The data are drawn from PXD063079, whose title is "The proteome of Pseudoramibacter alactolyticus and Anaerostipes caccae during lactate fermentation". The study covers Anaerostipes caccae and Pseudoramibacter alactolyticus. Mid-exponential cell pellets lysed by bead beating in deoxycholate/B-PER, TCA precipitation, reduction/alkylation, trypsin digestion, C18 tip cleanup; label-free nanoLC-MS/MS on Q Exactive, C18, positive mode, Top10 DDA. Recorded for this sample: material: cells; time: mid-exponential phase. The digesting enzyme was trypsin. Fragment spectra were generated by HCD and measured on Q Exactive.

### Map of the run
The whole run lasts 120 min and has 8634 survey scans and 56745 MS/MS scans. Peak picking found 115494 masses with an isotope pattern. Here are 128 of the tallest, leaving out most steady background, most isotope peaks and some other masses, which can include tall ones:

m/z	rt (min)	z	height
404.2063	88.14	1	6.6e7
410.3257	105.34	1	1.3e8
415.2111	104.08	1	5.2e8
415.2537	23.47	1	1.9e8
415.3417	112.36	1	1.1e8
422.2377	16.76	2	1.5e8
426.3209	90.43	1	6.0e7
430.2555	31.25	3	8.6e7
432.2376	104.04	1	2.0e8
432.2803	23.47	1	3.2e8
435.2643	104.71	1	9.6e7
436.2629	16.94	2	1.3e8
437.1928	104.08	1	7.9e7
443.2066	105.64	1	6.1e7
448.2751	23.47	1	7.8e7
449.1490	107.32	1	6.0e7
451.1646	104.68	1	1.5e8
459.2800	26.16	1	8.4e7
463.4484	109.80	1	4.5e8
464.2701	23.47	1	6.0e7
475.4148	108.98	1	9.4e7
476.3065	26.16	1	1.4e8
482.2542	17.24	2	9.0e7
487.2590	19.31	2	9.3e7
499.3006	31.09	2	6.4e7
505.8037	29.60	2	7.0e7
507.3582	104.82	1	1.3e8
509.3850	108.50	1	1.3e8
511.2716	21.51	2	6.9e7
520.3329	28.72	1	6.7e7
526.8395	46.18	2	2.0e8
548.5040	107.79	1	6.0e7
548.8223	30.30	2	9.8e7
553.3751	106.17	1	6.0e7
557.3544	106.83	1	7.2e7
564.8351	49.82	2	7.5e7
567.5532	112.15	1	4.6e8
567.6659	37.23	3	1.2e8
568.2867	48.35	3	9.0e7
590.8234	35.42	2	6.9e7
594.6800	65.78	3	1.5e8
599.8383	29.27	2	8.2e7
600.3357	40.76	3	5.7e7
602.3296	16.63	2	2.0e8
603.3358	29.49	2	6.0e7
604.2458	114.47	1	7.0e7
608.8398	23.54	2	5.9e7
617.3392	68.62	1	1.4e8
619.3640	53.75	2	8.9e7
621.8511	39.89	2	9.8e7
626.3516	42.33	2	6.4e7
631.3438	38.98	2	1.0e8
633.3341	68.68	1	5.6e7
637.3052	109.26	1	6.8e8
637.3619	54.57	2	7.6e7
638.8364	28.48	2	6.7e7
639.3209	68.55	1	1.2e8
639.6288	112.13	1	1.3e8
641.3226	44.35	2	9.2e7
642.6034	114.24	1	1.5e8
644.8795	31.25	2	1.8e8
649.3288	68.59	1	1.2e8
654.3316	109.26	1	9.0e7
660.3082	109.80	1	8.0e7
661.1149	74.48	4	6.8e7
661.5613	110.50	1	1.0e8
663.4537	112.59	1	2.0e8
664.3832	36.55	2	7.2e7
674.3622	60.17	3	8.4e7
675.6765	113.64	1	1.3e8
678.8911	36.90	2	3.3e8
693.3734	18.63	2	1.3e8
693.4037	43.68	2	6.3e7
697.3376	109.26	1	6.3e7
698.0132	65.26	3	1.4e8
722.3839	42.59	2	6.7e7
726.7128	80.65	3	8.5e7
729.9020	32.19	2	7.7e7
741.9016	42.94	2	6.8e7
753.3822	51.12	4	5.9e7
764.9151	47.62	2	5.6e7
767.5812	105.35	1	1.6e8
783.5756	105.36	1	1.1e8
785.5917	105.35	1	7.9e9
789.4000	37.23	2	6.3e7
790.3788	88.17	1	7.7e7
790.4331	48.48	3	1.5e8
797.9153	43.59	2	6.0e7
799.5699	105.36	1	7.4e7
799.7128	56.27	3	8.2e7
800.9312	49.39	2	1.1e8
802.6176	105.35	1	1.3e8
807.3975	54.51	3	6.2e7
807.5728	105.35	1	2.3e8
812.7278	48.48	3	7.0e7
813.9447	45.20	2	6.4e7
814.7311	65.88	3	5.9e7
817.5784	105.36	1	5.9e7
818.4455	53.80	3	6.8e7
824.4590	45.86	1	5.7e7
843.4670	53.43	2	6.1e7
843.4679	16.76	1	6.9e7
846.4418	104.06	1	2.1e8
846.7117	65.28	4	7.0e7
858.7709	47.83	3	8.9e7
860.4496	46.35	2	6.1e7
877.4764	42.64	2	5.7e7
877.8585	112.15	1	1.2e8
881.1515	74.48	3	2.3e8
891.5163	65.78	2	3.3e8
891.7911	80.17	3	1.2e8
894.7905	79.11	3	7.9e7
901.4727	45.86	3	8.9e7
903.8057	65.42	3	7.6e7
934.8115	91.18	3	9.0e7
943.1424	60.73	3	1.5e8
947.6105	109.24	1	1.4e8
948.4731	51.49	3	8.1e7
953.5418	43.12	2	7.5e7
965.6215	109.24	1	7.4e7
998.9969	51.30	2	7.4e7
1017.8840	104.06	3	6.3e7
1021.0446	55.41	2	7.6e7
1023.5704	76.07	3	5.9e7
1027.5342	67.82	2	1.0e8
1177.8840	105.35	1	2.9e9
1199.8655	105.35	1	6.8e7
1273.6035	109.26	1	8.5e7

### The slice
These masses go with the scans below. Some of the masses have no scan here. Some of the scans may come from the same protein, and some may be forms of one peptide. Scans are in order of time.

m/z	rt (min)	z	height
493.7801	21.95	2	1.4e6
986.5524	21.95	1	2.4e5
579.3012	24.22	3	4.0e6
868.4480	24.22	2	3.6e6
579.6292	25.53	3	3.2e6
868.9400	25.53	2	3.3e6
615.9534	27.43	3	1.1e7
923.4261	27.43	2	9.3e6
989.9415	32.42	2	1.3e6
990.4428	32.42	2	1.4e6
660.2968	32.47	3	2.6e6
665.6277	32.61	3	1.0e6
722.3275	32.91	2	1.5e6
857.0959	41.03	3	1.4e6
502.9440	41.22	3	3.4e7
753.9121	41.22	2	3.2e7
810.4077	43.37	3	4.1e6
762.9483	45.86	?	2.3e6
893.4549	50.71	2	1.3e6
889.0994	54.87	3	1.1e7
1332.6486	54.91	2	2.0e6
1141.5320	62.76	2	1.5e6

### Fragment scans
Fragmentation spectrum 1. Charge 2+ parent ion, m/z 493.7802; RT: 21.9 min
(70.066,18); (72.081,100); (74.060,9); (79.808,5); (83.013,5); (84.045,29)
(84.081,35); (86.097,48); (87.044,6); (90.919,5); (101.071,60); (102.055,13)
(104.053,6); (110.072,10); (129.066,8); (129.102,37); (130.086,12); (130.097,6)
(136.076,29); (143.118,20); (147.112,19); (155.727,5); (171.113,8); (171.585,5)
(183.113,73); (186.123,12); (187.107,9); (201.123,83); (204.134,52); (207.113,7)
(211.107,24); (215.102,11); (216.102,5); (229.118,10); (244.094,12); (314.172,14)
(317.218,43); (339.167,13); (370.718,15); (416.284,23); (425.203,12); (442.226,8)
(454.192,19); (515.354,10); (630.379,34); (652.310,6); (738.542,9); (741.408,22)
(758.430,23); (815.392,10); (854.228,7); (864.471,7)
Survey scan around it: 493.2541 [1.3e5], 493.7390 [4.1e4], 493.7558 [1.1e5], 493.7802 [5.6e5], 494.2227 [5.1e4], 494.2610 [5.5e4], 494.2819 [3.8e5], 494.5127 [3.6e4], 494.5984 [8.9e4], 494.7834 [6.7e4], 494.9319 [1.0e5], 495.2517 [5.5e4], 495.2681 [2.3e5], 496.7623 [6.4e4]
Peptide candidates:
1. EVQDVVLGK, 99%
Protein: Dehydratase medium subunit (HMP0721_1964, E6MIX9)
Annotation: 72.081 immonium V, 201.123 a(2), 101.071 immonium Q, 204.134 y(2), 86.097 immonium L/I, 317.218 y(3), 129.102 y(1)-H2O, 84.081 immonium K-NH3, 630.379 y(6), 84.045 immonium E-H2O, 211.107 b(2)-H2O, 416.284 y(4), 741.408 y(7)-NH3, 143.118 int LG-CO, 454.192 b(4)-H2O, 147.112 y(1), 370.718 y(7)-H2O++, 314.172 int DVV, 102.055 a(1), 339.167 b(3)-H2O, 186.123 y(2)-H2O, 130.086 y(1)-NH3, 244.094 int QD, 215.102 int DV, 515.354 y(5), 229.118 b(2), 187.107 y(2)-NH3, 442.226 int VQDV, 171.113 int LG

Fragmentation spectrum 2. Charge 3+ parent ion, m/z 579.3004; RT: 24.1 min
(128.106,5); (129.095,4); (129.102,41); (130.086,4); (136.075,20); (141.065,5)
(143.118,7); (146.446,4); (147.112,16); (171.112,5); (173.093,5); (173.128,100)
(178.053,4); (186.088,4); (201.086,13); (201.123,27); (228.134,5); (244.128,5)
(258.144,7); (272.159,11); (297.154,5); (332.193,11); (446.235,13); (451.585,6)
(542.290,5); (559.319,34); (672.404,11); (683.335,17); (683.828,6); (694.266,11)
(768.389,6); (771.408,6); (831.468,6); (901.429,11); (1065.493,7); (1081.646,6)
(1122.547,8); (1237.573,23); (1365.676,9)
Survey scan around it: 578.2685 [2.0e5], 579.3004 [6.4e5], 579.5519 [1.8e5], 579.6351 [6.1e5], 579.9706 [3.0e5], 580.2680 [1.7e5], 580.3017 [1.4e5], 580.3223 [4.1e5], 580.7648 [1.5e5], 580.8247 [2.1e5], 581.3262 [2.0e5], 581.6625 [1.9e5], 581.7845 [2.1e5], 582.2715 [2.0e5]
Peptide candidates:
1. TVAVKDGDDYILNGQK, 99%
Protein: Acyl-CoA dehydrogenase, C-terminal domain protein (HMP0721_1528, E6MHP3)
Annotation: 173.128 a(2), 129.102 y(1)-H2O, 559.319 y(5), 201.123 b(2), 1237.573 y(11), 136.075 immonium Y, 683.335 y(12)++, 147.112 y(1), 446.235 y(4), 332.193 y(3), 272.159 b(3), 672.404 y(6), 901.429 b(9), 1365.676 y(12), 1122.547 y(10), 143.118 int VA-CO, 258.144 y(2)-NH3, 768.389 y(14)++, 228.134 int LN, 542.290 y(5)-NH3, 171.112 int VA, 244.128 int KD, 186.088 int GQ, 130.086 y(1)-NH3

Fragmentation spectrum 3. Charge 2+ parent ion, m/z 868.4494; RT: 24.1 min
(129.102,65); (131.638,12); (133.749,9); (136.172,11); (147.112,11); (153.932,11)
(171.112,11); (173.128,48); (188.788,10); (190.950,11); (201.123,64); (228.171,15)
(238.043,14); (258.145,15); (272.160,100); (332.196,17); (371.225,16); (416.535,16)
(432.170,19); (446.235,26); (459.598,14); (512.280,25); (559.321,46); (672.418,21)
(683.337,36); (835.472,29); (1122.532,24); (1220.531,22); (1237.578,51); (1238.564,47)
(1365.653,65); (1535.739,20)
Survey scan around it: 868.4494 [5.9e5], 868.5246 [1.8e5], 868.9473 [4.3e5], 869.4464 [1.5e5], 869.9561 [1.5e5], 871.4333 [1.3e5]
The same neutral mass as scan 2, in a different charge state and at about the same time. Recurring here: that scan's y(1), y(3), y(4), y(5), y(10), y(11), y(12) and y(12)++.
Peptide candidates:
1. TVAVKDGDDYILNGQK, 99%
Protein: Acyl-CoA dehydrogenase, C-terminal domain protein (HMP0721_1528, E6MHP3)
Annotation: 272.160 b(3), 129.102 y(1)-H2O, 1365.653 y(12), 201.123 b(2), 1237.578 y(11), 173.128 a(2), 559.321 y(5), 683.337 y(12)++, 835.472 y(7), 446.235 y(4), 1122.532 y(10), 1220.531 y(11)-NH3, 332.196 y(3), 371.225 b(4), 228.171 int VK, 258.145 y(2)-NH3, 147.112 y(1), 171.112 int VA

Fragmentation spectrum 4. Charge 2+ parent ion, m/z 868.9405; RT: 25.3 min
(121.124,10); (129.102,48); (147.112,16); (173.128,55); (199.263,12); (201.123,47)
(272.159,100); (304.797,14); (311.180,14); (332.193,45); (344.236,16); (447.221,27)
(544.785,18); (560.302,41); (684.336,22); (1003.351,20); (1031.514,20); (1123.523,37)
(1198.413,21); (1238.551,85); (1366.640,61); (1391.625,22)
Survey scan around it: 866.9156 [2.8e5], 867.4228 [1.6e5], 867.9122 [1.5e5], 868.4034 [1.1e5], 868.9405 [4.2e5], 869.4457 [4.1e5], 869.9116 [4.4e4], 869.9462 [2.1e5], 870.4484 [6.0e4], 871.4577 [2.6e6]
Compared with scan 3, this peptide measures about 0.98 Da heavier. The peaks in common include that scan's b(2), b(3), y(1) and y(3). Shifted by that mass: that scan's y(4) to 447.221, y(5) to 560.302, y(10) to 1123.523, y(11) to 1238.551, y(12) to 1366.640.
Peptide candidates:
1. TVAVKDGDDYILN(deam)GQK, 99%
Protein: Acyl-CoA dehydrogenase, C-terminal domain protein (HMP0721_1528, E6MHP3)
Annotation: 272.159 b(3), 1238.551 y(11), 1366.640 y(12), 173.128 a(2), 129.102 y(1)-H2O, 201.123 b(2), 332.193 y(3), 560.302 y(5), 1123.523 y(10), 447.221 y(4), 147.112 y(1)

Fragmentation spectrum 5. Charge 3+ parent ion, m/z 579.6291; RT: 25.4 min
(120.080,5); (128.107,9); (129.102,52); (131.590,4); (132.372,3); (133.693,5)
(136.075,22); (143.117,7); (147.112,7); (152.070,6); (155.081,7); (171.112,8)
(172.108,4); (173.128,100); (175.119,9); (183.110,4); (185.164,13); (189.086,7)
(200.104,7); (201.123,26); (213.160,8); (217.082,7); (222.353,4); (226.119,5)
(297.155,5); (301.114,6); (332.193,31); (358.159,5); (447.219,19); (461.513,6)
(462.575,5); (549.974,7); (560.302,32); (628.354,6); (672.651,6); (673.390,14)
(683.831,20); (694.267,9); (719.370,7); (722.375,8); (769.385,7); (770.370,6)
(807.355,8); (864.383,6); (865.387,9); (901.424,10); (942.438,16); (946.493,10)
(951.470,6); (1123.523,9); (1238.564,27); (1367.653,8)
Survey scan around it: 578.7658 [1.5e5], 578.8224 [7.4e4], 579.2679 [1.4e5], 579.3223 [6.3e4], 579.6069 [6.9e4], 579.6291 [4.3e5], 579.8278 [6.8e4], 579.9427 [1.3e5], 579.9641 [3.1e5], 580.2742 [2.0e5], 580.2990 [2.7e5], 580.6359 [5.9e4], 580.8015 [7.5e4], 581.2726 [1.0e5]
The same neutral mass as scan 4, in a different charge state and at about the same time. Shared peaks include that scan's b(2), y(1), y(3), y(4), y(5), y(10) and y(11).
Peptide candidates:
1. TVAVKDGDDYILN(deam)GQK, 99%
Protein: Acyl-CoA dehydrogenase, C-terminal domain protein (HMP0721_1528, E6MHP3)
Annotation: 173.128 a(2), 129.102 y(1)-H2O, 560.302 y(5), 332.193 y(3), 1238.564 y(11), 201.123 b(2), 136.075 immonium Y, 683.831 y(12)++, 447.219 y(4), 673.390 y(6), 901.424 b(9), 1123.523 y(10), 171.112 int VA, 143.117 int VA-CO, 769.385 b(8)-NH3, 147.112 y(1), 951.470 y(8), 301.114 int N(deam)GQ, 183.110 b(2)-H2O

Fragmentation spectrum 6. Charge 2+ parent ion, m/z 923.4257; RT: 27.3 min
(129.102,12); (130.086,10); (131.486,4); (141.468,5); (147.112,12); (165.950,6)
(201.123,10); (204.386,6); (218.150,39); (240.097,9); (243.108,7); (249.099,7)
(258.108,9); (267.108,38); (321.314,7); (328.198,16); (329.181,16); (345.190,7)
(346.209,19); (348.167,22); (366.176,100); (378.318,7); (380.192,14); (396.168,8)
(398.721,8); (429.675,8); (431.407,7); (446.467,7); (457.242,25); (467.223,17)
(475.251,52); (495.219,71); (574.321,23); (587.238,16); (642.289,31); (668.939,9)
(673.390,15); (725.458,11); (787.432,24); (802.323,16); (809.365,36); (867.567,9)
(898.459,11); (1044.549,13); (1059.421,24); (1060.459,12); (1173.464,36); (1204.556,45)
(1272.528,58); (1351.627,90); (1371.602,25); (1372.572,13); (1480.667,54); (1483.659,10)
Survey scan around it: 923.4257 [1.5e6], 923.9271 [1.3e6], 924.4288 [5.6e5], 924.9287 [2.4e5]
Peptide candidates:
1. DIHEFC(cam)EQNVVEQAK, 99%
Protein: Acyl-CoA dehydrogenase, C-terminal domain protein (HMP0721_1528, E6MHP3)
Annotation: 366.176 b(3), 1351.627 y(11), 495.219 b(4), 1272.528 b(10), 1480.667 y(12), 475.251 y(4), 1204.556 y(10), 218.150 y(2), 267.108 int HE, 1173.464 b(9), 809.365 y(13)++, 642.289 b(5), 457.242 y(4)-H2O, 1371.602 b(11), 787.432 y(7), 1059.421 b(8), 574.321 y(5), 348.167 b(3)-H2O, 346.209 y(3), 467.223 a(4), 329.181 y(3)-NH3, 802.323 b(6), 587.238 b(9)++, 328.198 y(3)-H2O, 673.390 y(6), 380.192 int IHE, 1044.549 y(9), 129.102 y(1)-H2O, 147.112 y(1), 898.459 y(8)-NH3, 201.123 a(2), 130.086 y(1)-NH3, 240.097 int EQ-H2O, 258.108 int EQ, 243.108 int QN, 249.099 int HE-H2O

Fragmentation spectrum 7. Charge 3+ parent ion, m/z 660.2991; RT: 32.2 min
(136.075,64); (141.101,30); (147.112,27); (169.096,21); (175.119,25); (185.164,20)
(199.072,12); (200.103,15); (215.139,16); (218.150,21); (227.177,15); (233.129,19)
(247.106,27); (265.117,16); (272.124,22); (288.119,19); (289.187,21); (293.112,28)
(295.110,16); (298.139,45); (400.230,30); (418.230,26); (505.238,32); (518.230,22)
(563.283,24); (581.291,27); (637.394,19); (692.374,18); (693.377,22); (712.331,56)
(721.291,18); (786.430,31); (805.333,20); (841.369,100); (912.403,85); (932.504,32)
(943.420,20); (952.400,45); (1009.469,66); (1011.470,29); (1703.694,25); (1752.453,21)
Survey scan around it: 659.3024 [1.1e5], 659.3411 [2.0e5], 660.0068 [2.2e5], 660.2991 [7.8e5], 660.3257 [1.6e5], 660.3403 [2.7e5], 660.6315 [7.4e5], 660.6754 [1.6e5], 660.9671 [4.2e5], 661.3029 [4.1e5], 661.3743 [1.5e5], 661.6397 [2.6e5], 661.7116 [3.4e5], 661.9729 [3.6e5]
Peptide candidates:
1. EYDKTGEFPAEMYEAAK, 99%
Protein: Acyl-CoA dehydrogenase, C-terminal domain protein (HMP0721_1528, E6MHP3)
Annotation: 841.369 y(7), 912.403 y(8), 1009.469 y(9), 136.075 immonium Y, 712.331 y(6), 298.139 int PAE, 952.400 b(8)-H2O, 505.238 y(9)++, 141.101 int PA-CO, 293.112 b(2), 581.291 y(5), 147.112 y(1), 418.230 y(4), 563.283 y(5)-H2O, 272.124 int EAA, 518.230 b(4)-H2O, 289.187 y(3), 218.150 y(2), 169.096 int PA, 805.333 b(7)-H2O, 288.119 int TGE, 265.117 a(2), 295.110 int MY

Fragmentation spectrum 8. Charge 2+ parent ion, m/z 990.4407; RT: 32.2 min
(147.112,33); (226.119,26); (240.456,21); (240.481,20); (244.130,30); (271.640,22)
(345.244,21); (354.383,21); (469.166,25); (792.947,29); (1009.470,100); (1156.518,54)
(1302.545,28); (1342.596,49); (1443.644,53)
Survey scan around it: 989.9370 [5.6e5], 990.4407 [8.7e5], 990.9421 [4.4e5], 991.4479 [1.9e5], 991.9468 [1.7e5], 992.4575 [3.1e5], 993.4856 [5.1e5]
Peptide candidates:
1. EYDKTGEFPAEMYEAAK via the M+1 peak, 90%
Protein: Acyl-CoA dehydrogenase, C-terminal domain protein (HMP0721_1528, E6MHP3)
Annotation: 1009.470 y(9), 1156.518 y(10), 1443.644 y(13), 1342.596 y(12), 147.112 y(1), 244.130 int DK

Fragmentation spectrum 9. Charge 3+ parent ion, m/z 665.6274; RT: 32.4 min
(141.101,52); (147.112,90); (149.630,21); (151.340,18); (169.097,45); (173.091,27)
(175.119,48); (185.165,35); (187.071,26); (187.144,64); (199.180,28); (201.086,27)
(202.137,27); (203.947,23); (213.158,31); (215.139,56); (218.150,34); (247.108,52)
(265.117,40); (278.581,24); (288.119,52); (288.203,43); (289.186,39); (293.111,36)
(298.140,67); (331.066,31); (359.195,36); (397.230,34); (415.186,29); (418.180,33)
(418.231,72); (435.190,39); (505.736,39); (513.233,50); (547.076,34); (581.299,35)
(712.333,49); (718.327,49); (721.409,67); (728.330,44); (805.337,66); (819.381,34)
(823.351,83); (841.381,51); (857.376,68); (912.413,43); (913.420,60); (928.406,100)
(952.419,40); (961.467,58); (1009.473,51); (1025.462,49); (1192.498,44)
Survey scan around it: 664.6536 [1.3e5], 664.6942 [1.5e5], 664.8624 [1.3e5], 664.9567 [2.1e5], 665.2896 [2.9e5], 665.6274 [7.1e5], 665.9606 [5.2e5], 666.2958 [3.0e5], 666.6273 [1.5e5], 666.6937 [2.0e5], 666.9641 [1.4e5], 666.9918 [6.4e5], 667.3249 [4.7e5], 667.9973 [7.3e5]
Relative to scan 7, the neutral mass is about 15.98 Da heavier. Shared peaks include that scan's b(2), y(1), y(2), y(3), y(4) and y(5). Shifted by that mass, divided by the ion's charge: scan 7's y(6) to 728.330, y(8) to 928.406, y(9) to 1025.462, y(9)++ to 513.233.
Peptide candidates:
1. EYDKTGEFPAEM(ox)YEAAK, 99%
Protein: Acyl-CoA dehydrogenase, C-terminal domain protein (HMP0721_1528, E6MHP3)
Annotation: 928.406 y(8), 147.112 y(1), 823.351 b(7), 418.231 y(4), 857.376 y(7), 298.140 int PAE, 805.337 b(7)-H2O, 961.467 y(9)-CH4SO, 288.119 int TGE, 513.233 y(9)++, 1025.462 y(9), 728.330 y(6), 952.419 b(8)-H2O, 265.117 a(2), 289.186 y(3), 435.190 int TGEF, 293.111 b(2), 581.299 y(5), 218.150 y(2)

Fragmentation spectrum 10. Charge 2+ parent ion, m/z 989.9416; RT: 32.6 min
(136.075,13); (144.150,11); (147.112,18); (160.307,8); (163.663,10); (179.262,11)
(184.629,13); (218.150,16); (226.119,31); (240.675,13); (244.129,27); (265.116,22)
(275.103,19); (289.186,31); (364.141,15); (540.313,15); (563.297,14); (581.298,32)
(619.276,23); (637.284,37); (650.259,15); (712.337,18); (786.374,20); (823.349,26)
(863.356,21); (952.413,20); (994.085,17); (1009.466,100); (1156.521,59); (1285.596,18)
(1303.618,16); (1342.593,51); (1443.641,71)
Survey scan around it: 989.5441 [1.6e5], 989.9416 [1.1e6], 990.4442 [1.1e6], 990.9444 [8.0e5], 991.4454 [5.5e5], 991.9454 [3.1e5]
The same neutral mass as scan 7, at another charge and at about the same time. Recurring here: that scan's y(1), y(2), y(3), y(5), y(6) and y(9).
Peptide candidates:
1. EYDKTGEFPAEMYEAAK, 99%
Protein: Acyl-CoA dehydrogenase, C-terminal domain protein (HMP0721_1528, E6MHP3)
Annotation: 1009.466 y(9), 1443.641 y(13), 1156.521 y(10), 1342.593 y(12), 637.284 b(5), 581.298 y(5), 289.186 y(3), 244.129 int DK, 823.349 b(7), 619.276 b(5)-H2O, 265.116 a(2), 786.374 y(14)++, 952.413 b(8)-H2O, 275.103 b(2)-H2O, 147.112 y(1), 712.337 y(6), 1285.596 y(11), 218.150 y(2), 136.075 immonium Y

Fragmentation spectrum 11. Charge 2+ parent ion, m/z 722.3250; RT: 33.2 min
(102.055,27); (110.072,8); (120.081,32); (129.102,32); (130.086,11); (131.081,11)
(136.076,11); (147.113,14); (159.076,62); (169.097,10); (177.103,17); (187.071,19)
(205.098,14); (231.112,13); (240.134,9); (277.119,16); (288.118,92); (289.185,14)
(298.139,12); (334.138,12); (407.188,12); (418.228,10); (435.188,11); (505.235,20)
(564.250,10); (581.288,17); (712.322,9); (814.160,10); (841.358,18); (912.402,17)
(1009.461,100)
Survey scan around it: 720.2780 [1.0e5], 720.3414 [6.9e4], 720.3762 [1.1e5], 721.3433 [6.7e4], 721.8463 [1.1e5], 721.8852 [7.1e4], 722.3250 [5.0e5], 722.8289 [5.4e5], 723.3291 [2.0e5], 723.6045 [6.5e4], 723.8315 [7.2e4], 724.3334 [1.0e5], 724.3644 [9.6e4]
Compared with scan 10, this peptide measures about 535.23 Da lighter. Shared peaks include that scan's y(1), y(3), y(5), y(6) and y(9). Moved by the same mass: scan 10's b(7) to 288.118 (b(3) here).
Peptide candidates:
1. TGEFPAEMYEAAK, 99%
Protein: Acyl-CoA dehydrogenase, C-terminal domain protein (HMP0721_1528, E6MHP3)
Annotation: 1009.461 y(9), 288.118 b(3), 159.076 b(2), 129.102 y(1)-H2O, 120.081 immonium F, 102.055 immonium E, 505.235 y(9)++, 187.071 int GE, 912.402 y(8), 581.288 y(5), 277.119 int EF, 289.185 y(3), 147.113 y(1), 298.139 int PAE, 407.188 a(4), 334.138 int GEF, 131.081 a(2), 130.086 y(1)-NH3, 435.188 b(4), 136.076 immonium Y, 418.228 y(4), 169.097 int PA, 712.322 y(6)

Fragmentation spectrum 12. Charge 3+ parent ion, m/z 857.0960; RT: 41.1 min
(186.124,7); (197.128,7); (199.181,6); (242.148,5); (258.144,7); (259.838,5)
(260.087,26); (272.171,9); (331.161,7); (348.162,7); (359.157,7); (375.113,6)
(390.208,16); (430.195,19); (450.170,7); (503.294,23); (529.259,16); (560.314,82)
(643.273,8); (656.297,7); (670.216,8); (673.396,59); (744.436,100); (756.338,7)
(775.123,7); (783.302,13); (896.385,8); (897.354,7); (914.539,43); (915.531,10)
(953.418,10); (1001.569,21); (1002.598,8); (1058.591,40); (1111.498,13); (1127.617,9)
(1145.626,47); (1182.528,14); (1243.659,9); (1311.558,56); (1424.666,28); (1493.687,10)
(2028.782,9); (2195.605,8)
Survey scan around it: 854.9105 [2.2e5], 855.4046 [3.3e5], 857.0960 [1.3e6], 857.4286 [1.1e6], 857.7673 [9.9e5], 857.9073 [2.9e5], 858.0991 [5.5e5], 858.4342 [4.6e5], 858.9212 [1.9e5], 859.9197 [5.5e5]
Peptide candidates:
1. SGDVAVIGHDC(cam)AELSGSGIAIGIQSR, 99%
Protein: Dehydratase medium subunit (HMP0721_1964, E6MIX9)
Annotation: 744.436 y(7), 560.314 y(5), 673.396 y(6), 1311.558 b(13), 1145.626 y(12), 914.539 y(9), 1058.591 y(11), 1424.666 b(14), 260.087 b(3), 503.294 y(4), 1001.569 y(10), 430.195 b(5), 390.208 y(3), 529.259 b(6), 1182.528 b(12), 1111.498 b(11), 1493.687 b(15)-H2O, 1127.617 y(12)-H2O, 359.157 b(4), 756.338 b(15)++, 331.161 a(4), 258.144 int LSG, 656.297 b(13)++, 242.148 int IQ

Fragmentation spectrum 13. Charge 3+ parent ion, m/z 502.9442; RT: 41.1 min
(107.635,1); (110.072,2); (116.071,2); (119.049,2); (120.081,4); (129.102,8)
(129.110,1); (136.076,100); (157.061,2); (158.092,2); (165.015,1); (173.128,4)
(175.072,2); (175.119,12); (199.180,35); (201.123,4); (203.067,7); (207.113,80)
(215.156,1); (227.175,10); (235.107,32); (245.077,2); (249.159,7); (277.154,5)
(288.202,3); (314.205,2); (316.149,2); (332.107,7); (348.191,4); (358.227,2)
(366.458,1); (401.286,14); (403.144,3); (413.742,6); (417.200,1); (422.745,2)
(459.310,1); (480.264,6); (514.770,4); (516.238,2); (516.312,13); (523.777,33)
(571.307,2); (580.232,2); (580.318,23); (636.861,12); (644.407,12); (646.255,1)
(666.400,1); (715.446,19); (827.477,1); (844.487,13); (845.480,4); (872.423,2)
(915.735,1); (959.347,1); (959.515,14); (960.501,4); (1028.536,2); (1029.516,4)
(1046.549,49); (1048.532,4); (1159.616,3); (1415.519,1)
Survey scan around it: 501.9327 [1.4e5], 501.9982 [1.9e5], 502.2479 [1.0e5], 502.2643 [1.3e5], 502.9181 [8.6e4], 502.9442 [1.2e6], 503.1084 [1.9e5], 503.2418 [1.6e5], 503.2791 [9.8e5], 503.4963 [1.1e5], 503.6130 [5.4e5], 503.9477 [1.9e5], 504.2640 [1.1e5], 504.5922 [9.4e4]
Peptide candidates:
1. AYLISDEAKDLLR, 99%
Protein: Acyl-CoA dehydrogenase, C-terminal domain protein (HMP0721_1528, E6MHP3)
Annotation: 136.076 immonium Y, 207.113 a(2), 1046.549 y(9), 199.180 int LI-CO, 523.777 y(9)++, 235.107 b(2), 580.318 y(10)++, 715.446 y(6), 959.515 y(8), 401.286 y(3), 516.312 y(4), 844.487 y(7), 175.119 y(1), 636.861 y(11)++, 644.407 y(5), 227.175 int LI, 249.159 int YL-CO, 332.107 int SDE, 203.067 int SD, 413.742 y(7)-H2O++, 480.264 y(8)++, 277.154 int YL, 348.191 b(3), 201.123 int IS, 173.128 int IS-CO, 1029.516 y(9)-NH3, 514.770 y(9)-H2O++, 403.144 int SDEA, 288.202 y(2), 158.092 y(1)-NH3, 1028.536 y(9)-H2O, 422.745 y(7)++, 245.077 int DE, 358.227 y(6)++, 175.072 int SD-CO, 314.205 int LIS, 571.307 y(10)-H2O++, 316.149 int ISD

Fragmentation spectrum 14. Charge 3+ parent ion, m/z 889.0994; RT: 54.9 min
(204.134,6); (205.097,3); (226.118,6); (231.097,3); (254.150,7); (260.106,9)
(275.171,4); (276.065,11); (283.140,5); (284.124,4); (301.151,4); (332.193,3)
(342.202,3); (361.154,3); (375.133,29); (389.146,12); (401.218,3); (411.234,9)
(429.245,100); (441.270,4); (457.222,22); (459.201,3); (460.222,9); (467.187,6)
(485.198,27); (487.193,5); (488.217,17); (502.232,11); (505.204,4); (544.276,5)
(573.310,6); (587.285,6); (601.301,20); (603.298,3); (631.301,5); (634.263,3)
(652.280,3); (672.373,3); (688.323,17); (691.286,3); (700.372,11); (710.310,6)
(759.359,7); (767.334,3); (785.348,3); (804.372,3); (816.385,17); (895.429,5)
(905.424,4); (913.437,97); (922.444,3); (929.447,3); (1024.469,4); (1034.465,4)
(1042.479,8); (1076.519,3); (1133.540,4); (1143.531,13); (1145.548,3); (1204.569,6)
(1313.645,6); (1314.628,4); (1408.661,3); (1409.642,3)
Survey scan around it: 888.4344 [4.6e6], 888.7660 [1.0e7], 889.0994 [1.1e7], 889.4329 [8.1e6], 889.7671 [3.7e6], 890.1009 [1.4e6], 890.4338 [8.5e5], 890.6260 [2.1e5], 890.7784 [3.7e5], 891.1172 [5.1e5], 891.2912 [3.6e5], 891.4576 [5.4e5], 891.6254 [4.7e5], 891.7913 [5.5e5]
Peptide candidates:
1. VC(cam)DILVN(deam)GGFGAFGLTEPGAGSDPGAGK via the M+1 peak, 90%
Protein: Acyl-CoA dehydrogenase, C-terminal domain protein (HMP0721_1528, E6MHP3)
Annotation: 429.245 y(5), 913.437 y(11), 375.133 b(3), 485.198 int PGAGSD, 457.222 y(11)++, 601.301 b(5), 816.385 y(10), 688.323 y(8), 488.217 b(4), 1143.531 y(13), 389.146 int C(cam)DI, 700.372 b(6), 502.232 int C(cam)DIL, 276.065 int C(cam)D, 260.106 b(2), 460.222 a(4), 1042.479 y(12), 759.359 y(9), 204.134 y(2), 1204.569 b(12), 226.118 int PGA, 573.310 a(5), 1313.645 y(15), 895.429 y(11)-H2O, 544.276 y(6), 631.301 y(7), 283.140 int PGAG, 1024.469 y(12)-H2O, 284.124 int EPG, 1133.540 b(11), 275.171 y(3), 441.270 int DILV, 231.097 int TE, 929.447 b(9), 205.097 int GF, 1408.661 b(14), 1076.519 b(10), 342.202 int DIL, 672.373 a(6), 332.193 y(4)

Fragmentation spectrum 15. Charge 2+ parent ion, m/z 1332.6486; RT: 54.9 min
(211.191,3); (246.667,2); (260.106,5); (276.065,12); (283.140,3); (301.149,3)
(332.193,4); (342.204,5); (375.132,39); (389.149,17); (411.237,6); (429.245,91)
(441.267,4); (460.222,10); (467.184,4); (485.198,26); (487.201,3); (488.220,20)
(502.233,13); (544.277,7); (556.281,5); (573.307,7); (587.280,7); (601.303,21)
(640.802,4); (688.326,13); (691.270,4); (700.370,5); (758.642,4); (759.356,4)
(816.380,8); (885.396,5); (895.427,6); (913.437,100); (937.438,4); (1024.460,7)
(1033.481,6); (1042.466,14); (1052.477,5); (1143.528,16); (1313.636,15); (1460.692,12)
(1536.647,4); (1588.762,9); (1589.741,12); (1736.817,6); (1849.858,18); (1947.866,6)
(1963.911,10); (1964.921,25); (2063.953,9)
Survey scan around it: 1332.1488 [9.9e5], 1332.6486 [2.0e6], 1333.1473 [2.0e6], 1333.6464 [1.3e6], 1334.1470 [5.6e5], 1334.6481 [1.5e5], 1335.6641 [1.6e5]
Peptide candidates:
1. VC(cam)DILVNGGFGAFGLTEPGAGSDPGAGK via the M+1 peak, 65%
2. VC(cam)DILVN(deam)GGFGAFGLTEPGAGSDPGAGK, 35%
The 1 Da shift has two readings: isotope or deamidation.
Protein: Acyl-CoA dehydrogenase, C-terminal domain protein (HMP0721_1528, E6MHP3)
Annotation (best match): 913.437 y(11), 429.245 y(5), 375.132 b(3), 485.198 int PGAGSD, 1964.921 y(22) iso1, 601.303 b(5), 488.220 b(4), 1849.858 y(21), 389.149 int C(cam)DI, 1143.528 y(13), 1313.636 y(15), 1042.466 y(12), 502.233 int C(cam)DIL, 688.326 y(8), 276.065 int C(cam)D, 1460.692 y(16), 460.222 a(4), 1963.911 y(22), 1588.762 y(18), 816.380 y(10), 1024.460 y(12)-H2O, 573.307 a(5), 544.277 y(6), 895.427 y(11)-H2O, 260.106 b(2), 700.370 b(6), 342.204 int DIL, 441.267 int DILV, 332.193 y(4), 759.356 y(9), 283.140 int PGAG

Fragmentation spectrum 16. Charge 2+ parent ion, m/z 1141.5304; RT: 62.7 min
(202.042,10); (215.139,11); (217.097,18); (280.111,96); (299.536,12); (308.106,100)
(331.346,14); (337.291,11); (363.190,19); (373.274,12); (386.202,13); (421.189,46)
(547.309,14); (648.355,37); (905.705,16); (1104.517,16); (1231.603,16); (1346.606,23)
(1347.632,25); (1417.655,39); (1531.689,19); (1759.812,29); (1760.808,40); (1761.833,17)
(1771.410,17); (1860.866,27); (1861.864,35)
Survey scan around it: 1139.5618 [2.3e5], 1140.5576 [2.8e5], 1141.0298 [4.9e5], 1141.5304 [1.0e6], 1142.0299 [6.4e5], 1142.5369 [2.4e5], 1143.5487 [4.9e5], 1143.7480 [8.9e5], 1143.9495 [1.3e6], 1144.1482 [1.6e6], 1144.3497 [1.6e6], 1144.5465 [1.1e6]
Peptide candidates:
1. C(cam)FITN(deam)GGIADFYC(cam)ITALTDK via the M+1 peak, 90%
Protein: Acyl-CoA dehydrogenase, C-terminal domain protein (HMP0721_1528, E6MHP3)
Annotation: 308.106 b(2), 280.111 a(2), 421.189 b(3), 1760.808 y(16) iso1, 1417.655 y(12), 648.355 y(6), 1861.864 y(17) iso1, 1759.812 y(16), 1860.866 y(17), 1346.606 y(11), 363.190 y(3), 1231.603 y(10), 547.309 y(5), 215.139 int IT

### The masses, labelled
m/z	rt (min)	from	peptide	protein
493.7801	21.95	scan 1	EVQDVVLGK	Dehydratase medium subunit (E6MIX9)
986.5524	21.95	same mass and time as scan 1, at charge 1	EVQDVVLGK	Dehydratase medium subunit (E6MIX9)
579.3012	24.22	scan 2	TVAVKDGDDYILNGQK	Acyl-CoA dehydrogenase, C-terminal domain protein (E6MHP3)
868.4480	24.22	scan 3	TVAVKDGDDYILNGQK	Acyl-CoA dehydrogenase, C-terminal domain protein (E6MHP3)
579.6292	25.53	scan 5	TVAVKDGDDYILN(deam)GQK	Acyl-CoA dehydrogenase, C-terminal domain protein (E6MHP3)
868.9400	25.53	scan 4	TVAVKDGDDYILN(deam)GQK	Acyl-CoA dehydrogenase, C-terminal domain protein (E6MHP3)
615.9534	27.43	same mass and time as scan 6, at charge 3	DIHEFC(cam)EQNVVEQAK	Acyl-CoA dehydrogenase, C-terminal domain protein (E6MHP3)
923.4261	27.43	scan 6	DIHEFC(cam)EQNVVEQAK	Acyl-CoA dehydrogenase, C-terminal domain protein (E6MHP3)
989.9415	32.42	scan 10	EYDKTGEFPAEMYEAAK	Acyl-CoA dehydrogenase, C-terminal domain protein (E6MHP3)
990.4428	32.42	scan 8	EYDKTGEFPAEMYEAAK via the M+1 peak	Acyl-CoA dehydrogenase, C-terminal domain protein (E6MHP3)
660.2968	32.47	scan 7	EYDKTGEFPAEMYEAAK	Acyl-CoA dehydrogenase, C-terminal domain protein (E6MHP3)
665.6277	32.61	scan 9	EYDKTGEFPAEM(ox)YEAAK	Acyl-CoA dehydrogenase, C-terminal domain protein (E6MHP3)
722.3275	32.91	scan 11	TGEFPAEMYEAAK	Acyl-CoA dehydrogenase, C-terminal domain protein (E6MHP3)
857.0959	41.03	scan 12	SGDVAVIGHDC(cam)AELSGSGIAIGIQSR	Dehydratase medium subunit (E6MIX9)
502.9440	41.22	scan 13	AYLISDEAKDLLR	Acyl-CoA dehydrogenase, C-terminal domain protein (E6MHP3)
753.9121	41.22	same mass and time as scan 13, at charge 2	AYLISDEAKDLLR	Acyl-CoA dehydrogenase, C-terminal domain protein (E6MHP3)
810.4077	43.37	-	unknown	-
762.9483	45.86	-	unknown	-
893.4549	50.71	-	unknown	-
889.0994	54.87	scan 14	VC(cam)DILVN(deam)GGFGAFGLTEPGAGSDPGAGK via the M+1 peak	Acyl-CoA dehydrogenase, C-terminal domain protein (E6MHP3)
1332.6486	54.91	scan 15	VC(cam)DILVNGGFGAFGLTEPGAGSDPGAGK via the M+1 peak (uncertain)	Acyl-CoA dehydrogenase, C-terminal domain protein (E6MHP3)
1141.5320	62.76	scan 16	C(cam)FITN(deam)GGIADFYC(cam)ITALTDK via the M+1 peak	Acyl-CoA dehydrogenase, C-terminal domain protein (E6MHP3)

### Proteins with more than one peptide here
- Scans 1 and 12: 2 peptides of Dehydratase medium subunit (HMP0721_1964, E6MIX9). These scans cover residues 108-133 and 205-213 of its 223 residues.
- Scans 2, 3, 4, 5, 6, 7, 8, 9, 10, 11, 13, 14, 15 and 16: 7 peptides of Acyl-CoA dehydrogenase, C-terminal domain protein (HMP0721_1528, E6MHP3). These scans cover residues 2-46 and 109-172 of its 380 residues.